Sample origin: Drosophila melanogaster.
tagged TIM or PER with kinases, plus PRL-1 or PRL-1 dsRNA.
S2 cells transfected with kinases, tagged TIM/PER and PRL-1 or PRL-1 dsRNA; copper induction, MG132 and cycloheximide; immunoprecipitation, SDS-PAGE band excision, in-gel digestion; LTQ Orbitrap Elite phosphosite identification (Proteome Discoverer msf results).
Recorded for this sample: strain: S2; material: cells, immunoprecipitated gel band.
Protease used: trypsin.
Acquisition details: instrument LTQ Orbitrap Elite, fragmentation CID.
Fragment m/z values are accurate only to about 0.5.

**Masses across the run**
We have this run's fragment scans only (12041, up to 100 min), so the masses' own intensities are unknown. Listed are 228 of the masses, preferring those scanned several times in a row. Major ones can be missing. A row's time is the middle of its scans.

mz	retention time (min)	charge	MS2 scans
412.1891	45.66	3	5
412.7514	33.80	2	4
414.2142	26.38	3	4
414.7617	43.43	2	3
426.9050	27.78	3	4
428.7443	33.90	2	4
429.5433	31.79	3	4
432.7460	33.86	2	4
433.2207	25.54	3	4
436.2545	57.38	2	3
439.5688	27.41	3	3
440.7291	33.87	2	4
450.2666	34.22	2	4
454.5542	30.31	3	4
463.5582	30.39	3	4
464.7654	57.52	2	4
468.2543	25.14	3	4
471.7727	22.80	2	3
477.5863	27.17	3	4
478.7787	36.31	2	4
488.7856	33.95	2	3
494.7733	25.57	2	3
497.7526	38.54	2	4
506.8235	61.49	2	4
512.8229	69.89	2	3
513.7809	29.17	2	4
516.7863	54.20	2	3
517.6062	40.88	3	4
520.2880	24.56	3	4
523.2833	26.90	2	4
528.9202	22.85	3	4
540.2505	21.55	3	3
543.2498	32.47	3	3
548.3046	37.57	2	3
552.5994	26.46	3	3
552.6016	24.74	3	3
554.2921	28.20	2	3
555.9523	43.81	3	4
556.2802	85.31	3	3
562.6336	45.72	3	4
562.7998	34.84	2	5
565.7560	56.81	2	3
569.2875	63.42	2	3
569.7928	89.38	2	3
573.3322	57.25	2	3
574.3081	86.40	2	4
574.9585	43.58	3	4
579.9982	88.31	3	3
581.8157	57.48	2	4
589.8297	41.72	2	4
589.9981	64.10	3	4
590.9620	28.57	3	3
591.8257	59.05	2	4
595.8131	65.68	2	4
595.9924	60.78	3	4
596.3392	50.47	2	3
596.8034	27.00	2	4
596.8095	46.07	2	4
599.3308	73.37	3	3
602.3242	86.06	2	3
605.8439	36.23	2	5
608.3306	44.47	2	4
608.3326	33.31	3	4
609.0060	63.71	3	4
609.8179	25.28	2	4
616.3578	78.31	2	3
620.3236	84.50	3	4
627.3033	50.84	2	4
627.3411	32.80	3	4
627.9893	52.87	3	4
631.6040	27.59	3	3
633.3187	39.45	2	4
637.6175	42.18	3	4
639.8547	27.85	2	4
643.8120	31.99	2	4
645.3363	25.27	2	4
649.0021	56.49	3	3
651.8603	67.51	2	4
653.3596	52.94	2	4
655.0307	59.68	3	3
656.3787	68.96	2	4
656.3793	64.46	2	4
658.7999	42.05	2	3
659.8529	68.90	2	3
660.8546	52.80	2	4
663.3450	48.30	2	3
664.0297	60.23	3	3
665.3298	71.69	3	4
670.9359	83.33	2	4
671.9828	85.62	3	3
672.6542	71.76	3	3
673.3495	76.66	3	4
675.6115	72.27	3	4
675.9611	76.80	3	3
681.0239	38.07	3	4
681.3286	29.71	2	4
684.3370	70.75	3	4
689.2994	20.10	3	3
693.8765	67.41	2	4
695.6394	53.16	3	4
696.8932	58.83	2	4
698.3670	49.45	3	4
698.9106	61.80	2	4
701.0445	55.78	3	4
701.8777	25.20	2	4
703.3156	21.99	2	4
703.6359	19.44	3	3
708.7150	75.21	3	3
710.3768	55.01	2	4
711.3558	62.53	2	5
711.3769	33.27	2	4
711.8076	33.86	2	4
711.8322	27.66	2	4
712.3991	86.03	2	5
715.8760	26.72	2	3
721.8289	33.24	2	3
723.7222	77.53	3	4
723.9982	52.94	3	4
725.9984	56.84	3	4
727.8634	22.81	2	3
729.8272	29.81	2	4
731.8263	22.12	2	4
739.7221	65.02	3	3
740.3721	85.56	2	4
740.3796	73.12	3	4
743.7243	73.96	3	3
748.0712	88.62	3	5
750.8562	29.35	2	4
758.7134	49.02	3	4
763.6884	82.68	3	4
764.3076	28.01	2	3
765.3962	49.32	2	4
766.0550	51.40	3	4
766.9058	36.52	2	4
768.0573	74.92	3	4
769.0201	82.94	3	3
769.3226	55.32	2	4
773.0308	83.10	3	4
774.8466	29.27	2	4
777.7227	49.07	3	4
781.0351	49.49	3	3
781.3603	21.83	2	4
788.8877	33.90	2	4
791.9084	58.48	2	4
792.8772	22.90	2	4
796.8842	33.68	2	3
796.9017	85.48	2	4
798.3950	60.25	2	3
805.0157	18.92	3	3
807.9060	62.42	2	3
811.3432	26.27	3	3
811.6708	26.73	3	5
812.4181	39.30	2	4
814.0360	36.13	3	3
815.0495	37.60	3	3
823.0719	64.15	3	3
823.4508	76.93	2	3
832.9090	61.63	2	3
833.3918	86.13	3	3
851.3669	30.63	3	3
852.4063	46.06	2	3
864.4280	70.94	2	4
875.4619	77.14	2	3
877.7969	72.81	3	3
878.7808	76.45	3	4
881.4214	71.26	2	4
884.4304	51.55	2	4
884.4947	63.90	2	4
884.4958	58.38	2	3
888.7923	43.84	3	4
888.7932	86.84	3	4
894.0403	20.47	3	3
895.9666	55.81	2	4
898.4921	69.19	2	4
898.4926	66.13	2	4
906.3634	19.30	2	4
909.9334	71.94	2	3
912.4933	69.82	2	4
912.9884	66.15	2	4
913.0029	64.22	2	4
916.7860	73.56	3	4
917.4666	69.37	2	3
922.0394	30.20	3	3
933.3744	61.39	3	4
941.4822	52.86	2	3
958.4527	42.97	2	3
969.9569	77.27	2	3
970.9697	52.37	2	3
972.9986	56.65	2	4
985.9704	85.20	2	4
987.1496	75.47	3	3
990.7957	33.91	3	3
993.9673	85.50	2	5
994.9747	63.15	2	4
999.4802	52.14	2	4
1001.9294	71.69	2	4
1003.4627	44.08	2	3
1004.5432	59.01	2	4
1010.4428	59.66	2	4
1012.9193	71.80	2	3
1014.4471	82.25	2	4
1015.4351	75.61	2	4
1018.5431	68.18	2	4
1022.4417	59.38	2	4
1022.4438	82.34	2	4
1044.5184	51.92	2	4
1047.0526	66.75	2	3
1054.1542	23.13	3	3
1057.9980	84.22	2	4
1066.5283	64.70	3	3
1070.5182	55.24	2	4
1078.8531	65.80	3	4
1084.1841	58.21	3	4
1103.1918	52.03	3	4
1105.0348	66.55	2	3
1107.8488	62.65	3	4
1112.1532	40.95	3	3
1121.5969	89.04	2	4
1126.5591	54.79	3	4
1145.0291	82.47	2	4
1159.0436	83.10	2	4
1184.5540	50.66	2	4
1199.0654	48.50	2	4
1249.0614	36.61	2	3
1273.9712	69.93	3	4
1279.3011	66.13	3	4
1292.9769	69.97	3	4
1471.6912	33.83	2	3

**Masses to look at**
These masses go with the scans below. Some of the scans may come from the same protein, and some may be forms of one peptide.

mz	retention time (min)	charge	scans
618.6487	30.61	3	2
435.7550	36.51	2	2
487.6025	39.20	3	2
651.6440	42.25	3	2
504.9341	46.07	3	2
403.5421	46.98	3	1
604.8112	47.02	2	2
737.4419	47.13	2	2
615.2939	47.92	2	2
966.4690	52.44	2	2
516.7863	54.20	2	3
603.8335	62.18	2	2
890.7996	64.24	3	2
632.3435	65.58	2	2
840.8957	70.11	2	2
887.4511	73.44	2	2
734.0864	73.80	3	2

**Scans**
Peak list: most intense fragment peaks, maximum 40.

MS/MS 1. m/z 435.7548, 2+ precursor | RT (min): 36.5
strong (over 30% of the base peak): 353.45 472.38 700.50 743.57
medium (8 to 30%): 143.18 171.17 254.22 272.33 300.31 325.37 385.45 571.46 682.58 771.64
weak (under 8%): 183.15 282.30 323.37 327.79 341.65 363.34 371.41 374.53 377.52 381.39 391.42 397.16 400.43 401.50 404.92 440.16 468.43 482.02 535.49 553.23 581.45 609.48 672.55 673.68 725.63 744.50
Best hit: unassigned

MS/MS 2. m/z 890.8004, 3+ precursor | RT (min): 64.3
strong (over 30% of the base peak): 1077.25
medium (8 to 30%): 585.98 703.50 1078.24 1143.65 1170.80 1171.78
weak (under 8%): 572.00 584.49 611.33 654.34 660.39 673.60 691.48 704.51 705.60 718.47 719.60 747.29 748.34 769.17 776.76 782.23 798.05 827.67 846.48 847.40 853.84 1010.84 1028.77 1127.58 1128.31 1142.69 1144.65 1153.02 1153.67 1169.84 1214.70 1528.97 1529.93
Best hit: GVSSSTPGGPLHPLQIPGIGDPSSVWK
Estimated confidence: fairly high, 90%
From: Maternal protein pumilio (pum, P25822)
Peaks accounted for: {"y6": 703.50, "y11": 1142.69, "y23^2": 1170.80, "b16": 1528.97, "b25^2": 1169.84, "y6 13C": 704.51}

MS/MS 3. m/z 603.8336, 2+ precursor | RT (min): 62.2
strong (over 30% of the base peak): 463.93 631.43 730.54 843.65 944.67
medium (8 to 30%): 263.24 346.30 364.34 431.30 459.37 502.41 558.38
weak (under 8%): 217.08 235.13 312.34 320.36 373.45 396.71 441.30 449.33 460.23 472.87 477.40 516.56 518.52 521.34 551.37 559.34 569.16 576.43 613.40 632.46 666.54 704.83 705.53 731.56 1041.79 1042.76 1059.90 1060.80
Best hit: FDTLVEEIIK
Estimated confidence: high, 99%
From: Eukaryotic translation initiation factor 4G1, isoform B (eIF4G1, A8DZ29)
Peaks accounted for: {"y3": 373.45, "y4": 502.41, "y5": 631.43, "y6": 730.54, "y7": 843.65, "y8": 944.67, "y8^2": 472.87, "b2": 263.24, "b3": 364.34, "b4": 477.40, "b5": 576.43, "b6": 705.53, "b9": 1060.80, "y5-H2O": 613.40, "y8-H2O^2": 463.93, "y9-H2O": 1041.79, "b3-H2O": 346.30, "b4-H2O": 459.37, "b5-H2O": 558.38, "a2": 235.13, "a4": 449.33, "b4-H2O 13C": 460.23, "b5-H2O 13C": 559.34, "y5 13C": 632.46, "y6 13C": 731.56}

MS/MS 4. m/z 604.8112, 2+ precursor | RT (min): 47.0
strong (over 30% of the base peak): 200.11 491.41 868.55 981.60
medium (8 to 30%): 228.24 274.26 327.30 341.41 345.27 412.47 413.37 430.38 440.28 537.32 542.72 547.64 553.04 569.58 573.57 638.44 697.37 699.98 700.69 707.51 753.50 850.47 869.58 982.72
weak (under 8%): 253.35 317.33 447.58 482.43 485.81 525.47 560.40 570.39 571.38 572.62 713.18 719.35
Best hit: NILDDFDKTK
Estimated confidence: high, 99%
From: Eukaryotic translation initiation factor 4G1, isoform B (eIF4G1, A8DZ29)
Peaks accounted for: {"y4": 491.41, "y5": 638.44, "y6": 753.50, "y7": 868.55, "y8": 981.60, "b2": 228.24, "b3": 341.41, "b5": 571.38, "y7-H2O": 850.47, "y8-H2O^2": 482.43, "a2": 200.11, "y7 13C": 869.58, "y8 13C": 982.72}

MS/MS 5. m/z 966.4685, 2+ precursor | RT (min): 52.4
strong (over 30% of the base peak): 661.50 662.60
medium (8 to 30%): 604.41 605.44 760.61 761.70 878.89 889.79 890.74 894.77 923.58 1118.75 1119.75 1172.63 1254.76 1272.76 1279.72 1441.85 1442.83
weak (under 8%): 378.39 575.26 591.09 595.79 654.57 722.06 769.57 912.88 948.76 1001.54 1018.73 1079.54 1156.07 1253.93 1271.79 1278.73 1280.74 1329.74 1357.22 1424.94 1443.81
Best hit: TYLIYC[Carbamidomethyl]TQEVGPNFAR
Estimated confidence: high, 99%
From: Eukaryotic translation initiation factor 4G1, isoform B (eIF4G1, A8DZ29)
Peaks accounted for: {"y5": 604.41, "y6": 661.50, "y7": 760.61, "y8": 889.79, "y10": 1118.75, "y11": 1278.73, "y12": 1441.85, "b3": 378.39, "b5": 654.57, "b9": 1172.63, "b10": 1271.79, "y12-NH3": 1424.94, "b10-NH3": 1254.76, "y5 13C": 605.44, "y6 13C": 662.60, "y7 13C": 761.70}

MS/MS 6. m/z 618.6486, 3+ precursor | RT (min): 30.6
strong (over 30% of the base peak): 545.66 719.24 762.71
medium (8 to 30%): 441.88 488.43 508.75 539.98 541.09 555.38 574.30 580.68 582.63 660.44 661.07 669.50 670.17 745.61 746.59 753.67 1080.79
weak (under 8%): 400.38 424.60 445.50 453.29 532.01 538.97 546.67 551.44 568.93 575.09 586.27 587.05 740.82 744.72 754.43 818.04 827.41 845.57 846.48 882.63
Best hit: DSQSVEKPTHQELSLR
Estimated confidence: high, 99%
From: Eukaryotic translation initiation factor 4G1, isoform B (eIF4G1, A8DZ29)
Peaks accounted for: {"y4": 488.43, "y6": 745.61, "y7": 882.63, "y7^2": 441.88, "y9": 1080.79, "y9^2": 541.09, "y11^2": 669.50, "y12^2": 719.24, "y13^2": 762.71, "y15^3": 580.68, "b10^2": 555.38, "b13^2": 740.82, "y9-H2O^2": 532.01, "y13-H2O^2": 753.67, "y14-H2O^3": 545.66, "b4-H2O": 400.38, "y6 13C": 746.59}

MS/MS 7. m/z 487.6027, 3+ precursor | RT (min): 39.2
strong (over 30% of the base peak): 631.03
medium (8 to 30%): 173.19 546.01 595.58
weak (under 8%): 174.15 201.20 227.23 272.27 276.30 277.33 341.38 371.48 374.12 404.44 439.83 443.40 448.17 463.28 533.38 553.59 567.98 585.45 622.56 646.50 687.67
Best hit: SLAVDSNKLEGLSK
Estimated confidence: high, 99%
From: Eukaryotic translation initiation factor 4G1, isoform B (eIF4G1, A8DZ29)
Peaks accounted for: {"y10^2": 546.01, "y11^2": 595.58, "y12^2": 631.03, "y13^2": 687.67, "b2": 201.20, "b3": 272.27, "a2": 173.19}

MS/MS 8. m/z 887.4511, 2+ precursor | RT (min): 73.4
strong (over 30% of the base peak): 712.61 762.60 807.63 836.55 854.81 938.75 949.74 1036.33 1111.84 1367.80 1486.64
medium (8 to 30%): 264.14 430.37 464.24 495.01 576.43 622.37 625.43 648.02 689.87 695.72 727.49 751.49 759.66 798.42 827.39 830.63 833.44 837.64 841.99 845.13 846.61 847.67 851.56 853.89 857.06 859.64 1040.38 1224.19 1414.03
Best hit: [Gln->pyro-Glu]-QANENATLLFQC[Carbamidomethyl]LIR
Estimated confidence: fairly high, 90%
From: DNA-directed RNA polymerase II subunit RPB1 (Polr2A, P04052)
Peaks accounted for: {"y5": 689.87, "y6": 836.55, "y7": 949.74, "b7": 712.61, "b9": 938.75, "b13": 1486.64, "b8-H2O": 807.63, "y6 13C": 837.64}

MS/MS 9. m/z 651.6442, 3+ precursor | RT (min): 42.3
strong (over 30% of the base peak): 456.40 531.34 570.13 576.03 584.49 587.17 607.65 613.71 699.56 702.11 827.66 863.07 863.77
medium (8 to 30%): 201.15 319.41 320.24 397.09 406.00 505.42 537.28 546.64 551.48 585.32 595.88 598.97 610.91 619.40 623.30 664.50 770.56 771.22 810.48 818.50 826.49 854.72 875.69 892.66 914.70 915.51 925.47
Best hit: DLANHIVEFSQDQHGSR
Estimated confidence: high, 99%
From: Maternal protein pumilio (pum, P25822)
Peaks accounted for: {"y3": 319.41, "y4": 456.40, "y5": 584.49, "y6": 699.56, "y8": 914.70, "y9^2": 531.34, "y10^2": 595.88, "y12^2": 702.11, "y13^2": 770.56, "y15^2": 863.07, "y15^3": 576.03, "y16^3": 613.71, "b5": 551.48, "b6": 664.50, "b8": 892.66, "y7 or y14^2": 827.66, "y5 13C": 585.32}

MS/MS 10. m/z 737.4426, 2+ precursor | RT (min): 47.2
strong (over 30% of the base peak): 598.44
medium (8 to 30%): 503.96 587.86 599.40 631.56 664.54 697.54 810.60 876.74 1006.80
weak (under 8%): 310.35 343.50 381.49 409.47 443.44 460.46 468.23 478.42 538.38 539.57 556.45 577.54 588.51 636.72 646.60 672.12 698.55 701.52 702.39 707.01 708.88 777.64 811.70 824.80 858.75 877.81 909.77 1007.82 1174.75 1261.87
Best hit: LVSPAPVLVPPGATR
Estimated confidence: high, 99%
From: Maternal protein pumilio (pum, P25822)
Peaks accounted for: {"y6": 598.44, "y7": 697.54, "y8": 810.60, "y9": 909.77, "y10": 1006.80, "y10^2": 503.96, "y12": 1174.75, "y12^2": 587.86, "y13": 1261.87, "y13^2": 631.56, "b7": 664.54, "b8": 777.64, "b9": 876.74, "b7-H2O": 646.60, "b9-H2O": 858.75, "y6 13C": 599.40, "y7 13C": 698.55, "y8 13C": 811.70, "b9 13C": 877.81, "y10 13C": 1007.82}

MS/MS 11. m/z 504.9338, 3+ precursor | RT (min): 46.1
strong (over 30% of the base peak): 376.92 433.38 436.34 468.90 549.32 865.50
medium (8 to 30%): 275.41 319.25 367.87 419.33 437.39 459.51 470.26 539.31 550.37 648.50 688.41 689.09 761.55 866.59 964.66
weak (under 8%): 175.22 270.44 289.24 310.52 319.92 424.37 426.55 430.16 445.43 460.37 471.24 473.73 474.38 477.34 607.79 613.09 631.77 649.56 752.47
Best hit: HLRDDDLVIFNR
Estimated confidence: high, 99%
From: DNA-directed RNA polymerase II subunit RPB1 (Polr2A, P04052)
Peaks accounted for: {"y1": 175.22, "y2": 289.24, "y3": 436.34, "y4": 549.32, "y4^2": 275.41, "y5": 648.50, "y6": 761.55, "y11^2": 688.41, "y11^3": 459.51, "b5^2": 319.25, "b6": 752.47, "b6^2": 376.92, "b7": 865.50, "b7^2": 433.38, "b8": 964.66, "b9^2": 539.31, "b10^2": 613.09, "y3-NH3": 419.33, "b6-H2O^2": 367.87, "b7-H2O^2": 424.37, "y3 13C": 437.39, "y4 13C": 550.37, "y5 13C": 649.56, "b7 13C": 866.59}

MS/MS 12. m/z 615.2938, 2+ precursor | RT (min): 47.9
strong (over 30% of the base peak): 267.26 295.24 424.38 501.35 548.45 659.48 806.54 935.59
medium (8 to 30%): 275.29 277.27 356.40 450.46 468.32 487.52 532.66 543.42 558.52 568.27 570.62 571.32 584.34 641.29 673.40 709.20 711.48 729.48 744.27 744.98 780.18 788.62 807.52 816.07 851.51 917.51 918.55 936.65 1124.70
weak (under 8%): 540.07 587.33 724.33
Best hit: FFEFGTPEQK
Estimated confidence: high, 99%
From: Maternal protein pumilio (pum, P25822)
Peaks accounted for: {"y2": 275.29, "y4": 501.35, "y6": 659.48, "y7": 806.54, "y8": 935.59, "y8^2": 468.32, "b2": 295.24, "b3": 424.38, "b4": 571.32, "b6": 729.48, "y7-H2O": 788.62, "y8-H2O": 917.51, "b2-H2O": 277.27, "b6-H2O": 711.48, "a2": 267.26, "a4": 543.42, "y7 13C": 807.52, "y8 13C": 936.65}

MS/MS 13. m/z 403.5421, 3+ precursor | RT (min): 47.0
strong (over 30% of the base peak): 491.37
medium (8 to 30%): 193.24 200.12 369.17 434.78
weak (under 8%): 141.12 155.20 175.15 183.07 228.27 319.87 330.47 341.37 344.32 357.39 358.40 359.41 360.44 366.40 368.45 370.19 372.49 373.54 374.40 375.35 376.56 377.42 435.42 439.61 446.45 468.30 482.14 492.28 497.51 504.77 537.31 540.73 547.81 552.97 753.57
Same neutral mass as scan 4, at another charge and at about the same time. Recurring here: that scan's b2, b3, y4 and y6.
Best hit: NILDDFDKTK
Estimated confidence: high, 99%
From: Eukaryotic translation initiation factor 4G1, isoform B (eIF4G1, A8DZ29)
Peaks accounted for: {"y4": 491.37, "y5^2": 319.87, "y6": 753.57, "y7^2": 434.78, "b2": 228.27, "b3": 341.37, "y3-H2O": 358.40, "y6-NH3^2": 369.17, "a2": 200.12, "y4 13C": 492.28}

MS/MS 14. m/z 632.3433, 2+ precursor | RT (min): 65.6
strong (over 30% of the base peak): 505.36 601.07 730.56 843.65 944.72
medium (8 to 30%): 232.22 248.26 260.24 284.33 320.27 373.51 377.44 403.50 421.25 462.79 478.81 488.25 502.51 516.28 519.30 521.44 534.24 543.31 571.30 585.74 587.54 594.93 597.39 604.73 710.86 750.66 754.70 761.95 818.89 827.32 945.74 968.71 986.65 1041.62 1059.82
Relative to scan 3, the neutral mass is about 57.02 Da heavier. Shared peaks include scan 3's y3, y4, y6, y7 and y8. Moved by the same mass: scan 3's b2 to 320.27, b3 to 421.25, b4 to 534.24.
Best hit: [Carbamidomethyl]-FDTLVEEIIK
Estimated confidence: medium, 70%
Other candidates: FD[Carbamidomethyl]TLVEEIIK (very low, 15%)
From: Eukaryotic translation initiation factor 4G1, isoform B (eIF4G1, A8DZ29)
Peaks accounted for (top candidate): {"y2": 260.24, "y3": 373.51, "y4": 502.51, "y6": 730.56, "y7": 843.65, "y8": 944.72, "y9": 1059.82, "b2": 320.27, "b3": 421.25, "b4": 534.24, "b4-H2O": 516.28, "b8-H2O": 986.65, "y8 13C": 945.74}

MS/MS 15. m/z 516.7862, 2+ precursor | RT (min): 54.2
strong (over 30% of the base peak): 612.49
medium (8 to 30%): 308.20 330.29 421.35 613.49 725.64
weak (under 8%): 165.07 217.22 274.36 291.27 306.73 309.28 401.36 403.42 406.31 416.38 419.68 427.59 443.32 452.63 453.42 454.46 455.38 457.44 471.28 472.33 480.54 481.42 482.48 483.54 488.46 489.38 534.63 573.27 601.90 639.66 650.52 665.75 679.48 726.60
Best hit: FC[Carbamidomethyl]IPVLQR
Estimated confidence: high, 98%
From: Eukaryotic translation initiation factor 4G1, isoform B (eIF4G1, A8DZ29)
Peaks accounted for: {"y3": 416.38, "y5": 612.49, "y5^2": 306.73, "y6": 725.64, "y7^2": 443.32, "b2": 308.20, "b3": 421.35, "y5 13C": 613.49, "y6 13C": 726.60}

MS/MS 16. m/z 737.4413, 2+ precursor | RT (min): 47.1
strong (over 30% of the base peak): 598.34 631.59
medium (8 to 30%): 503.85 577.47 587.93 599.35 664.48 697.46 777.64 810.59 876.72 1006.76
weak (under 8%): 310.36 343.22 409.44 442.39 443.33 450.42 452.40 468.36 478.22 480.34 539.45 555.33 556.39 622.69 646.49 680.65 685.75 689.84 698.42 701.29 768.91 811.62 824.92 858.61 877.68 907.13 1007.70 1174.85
The same precursor as scan 10 and at about the same time. Shared peaks include that scan's y6, y7, y8, y10, y10^2, y12, y12^2 and y13^2.
Best hit: LVSPAPVLVPPGATR
Estimated confidence: high, 99%
From: Maternal protein pumilio (pum, P25822)
Peaks accounted for: {"y6": 598.34, "y7": 697.46, "y8": 810.59, "y10": 1006.76, "y10^2": 503.85, "y11^2": 539.45, "y12": 1174.85, "y12^2": 587.93, "y13^2": 631.59, "b5": 468.36, "b7": 664.48, "b8": 777.64, "b9": 876.72, "b5-H2O": 450.42, "b7-H2O": 646.49, "b9-H2O": 858.61, "y6 13C": 599.35, "y7 13C": 698.42, "y8 13C": 811.62, "b9 13C": 877.68, "y10 13C": 1007.70}

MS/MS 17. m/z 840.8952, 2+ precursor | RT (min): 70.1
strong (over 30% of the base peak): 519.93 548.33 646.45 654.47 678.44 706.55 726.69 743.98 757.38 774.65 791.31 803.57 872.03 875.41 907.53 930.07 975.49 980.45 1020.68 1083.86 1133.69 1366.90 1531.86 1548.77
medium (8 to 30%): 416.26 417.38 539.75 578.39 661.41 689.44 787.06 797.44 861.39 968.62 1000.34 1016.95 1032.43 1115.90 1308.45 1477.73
Best hit: SLNPFFNSLLNDDAN
Estimated confidence: high, 99%
From: Eukaryotic translation initiation factor 4G1, isoform B (eIF4G1, A8DZ29)
Peaks accounted for: {"y5": 548.33, "y6": 661.41, "y7": 774.65, "y8": 861.39, "y9": 975.49, "y12": 1366.90, "b6": 706.55, "b8": 907.53, "b9": 1020.68, "b10": 1133.69, "b13": 1477.73, "b14": 1548.77, "y4-H2O": 416.26, "b6-NH3": 689.44, "b10-H2O": 1115.90, "a6": 678.44}

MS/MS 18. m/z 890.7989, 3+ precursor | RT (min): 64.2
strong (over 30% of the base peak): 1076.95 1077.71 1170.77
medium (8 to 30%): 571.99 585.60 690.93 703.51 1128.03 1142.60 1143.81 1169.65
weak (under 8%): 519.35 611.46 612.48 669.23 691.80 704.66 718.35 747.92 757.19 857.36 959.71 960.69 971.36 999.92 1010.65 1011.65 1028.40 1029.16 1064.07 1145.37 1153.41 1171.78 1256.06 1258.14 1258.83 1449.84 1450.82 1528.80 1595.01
The same precursor as scan 2 and at about the same time. The peaks in common include scan 2's b16, b25^2, y6, y11 and y23^2.
Best hit: GVSSSTPGGPLHPLQIPGIGDPSSVWK
Estimated confidence: fairly high, 90%
From: Maternal protein pumilio (pum, P25822)
Peaks accounted for: {"y6": 703.51, "y11": 1142.60, "y18^2": 971.36, "y19^2": 999.92, "y20^2": 1028.40, "y21^3": 718.35, "y23^2": 1170.77, "b16": 1528.80, "b25^2": 1169.65, "y11^2 or y16-H2O^3": 571.99, "y21^2 or b23^2": 1076.95, "y6 13C": 704.66}

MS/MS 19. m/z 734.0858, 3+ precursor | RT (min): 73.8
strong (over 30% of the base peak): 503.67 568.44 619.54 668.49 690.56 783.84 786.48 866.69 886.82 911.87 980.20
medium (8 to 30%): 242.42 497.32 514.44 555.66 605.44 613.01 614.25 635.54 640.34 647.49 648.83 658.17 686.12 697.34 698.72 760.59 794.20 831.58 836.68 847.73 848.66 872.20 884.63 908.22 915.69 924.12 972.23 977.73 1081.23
Best hit: LKIDTPDKVDEVIVLVFEK
Estimated confidence: fairly high, 90%
From: Eukaryotic translation initiation factor 4G1, isoform B (eIF4G1, A8DZ29)
Peaks accounted for: {"y5": 635.54, "y7": 847.73, "y17^2": 980.20, "b2": 242.42, "b6": 668.49, "b8": 911.87, "b14^2": 783.84}

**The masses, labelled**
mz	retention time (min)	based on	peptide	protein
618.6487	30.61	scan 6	DSQSVEKPTHQELSLR	eIF4G1
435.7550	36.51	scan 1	unknown	-
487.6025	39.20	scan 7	SLAVDSNKLEGLSK	eIF4G1
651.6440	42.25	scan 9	DLANHIVEFSQDQHGSR	pum
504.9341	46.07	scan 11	HLRDDDLVIFNR	Polr2A
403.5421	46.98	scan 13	NILDDFDKTK	eIF4G1
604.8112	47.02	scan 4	NILDDFDKTK	eIF4G1
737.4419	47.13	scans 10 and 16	LVSPAPVLVPPGATR	pum
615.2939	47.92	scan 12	FFEFGTPEQK	pum
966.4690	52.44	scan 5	TYLIYC[Carbamidomethyl]TQEVGPNFAR	eIF4G1
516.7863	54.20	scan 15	FC[Carbamidomethyl]IPVLQR	eIF4G1
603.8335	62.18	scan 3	FDTLVEEIIK	eIF4G1
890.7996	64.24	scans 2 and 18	GVSSSTPGGPLHPLQIPGIGDPSSVWK	pum
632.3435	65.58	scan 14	[Carbamidomethyl]-FDTLVEEIIK (site uncertain)	eIF4G1
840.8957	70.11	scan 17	SLNPFFNSLLNDDAN	eIF4G1
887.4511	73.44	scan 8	[Gln->pyro-Glu]-QANENATLLFQC[Carbamidomethyl]LIR	Polr2A
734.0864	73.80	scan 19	LKIDTPDKVDEVIVLVFEK	eIF4G1

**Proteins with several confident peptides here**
- Scans 2, 9, 10, 12, 16 and 18: 4 peptides of Maternal protein pumilio (pum, P25822). These scans cover residues 389-415, 840-854, 1111-1127 and 1168-1177 of its 1533 residues.
- Scans 3, 4, 5, 6, 7, 13, 14, 15, 17 and 19: 8 peptides of Eukaryotic translation initiation factor 4G1, isoform B (eIF4G1, A8DZ29). These scans cover residues 489-498, 747-762, 1018-1046, 1367-1380, 1701-1716, 1831-1838 and 1905-1919 of its 1919 residues.
- Scans 8 and 11: 2 peptides of DNA-directed RNA polymerase II subunit RPB1 (Polr2A, P04052). These scans cover residues 441-452 and 1024-1038 of its 1887 residues.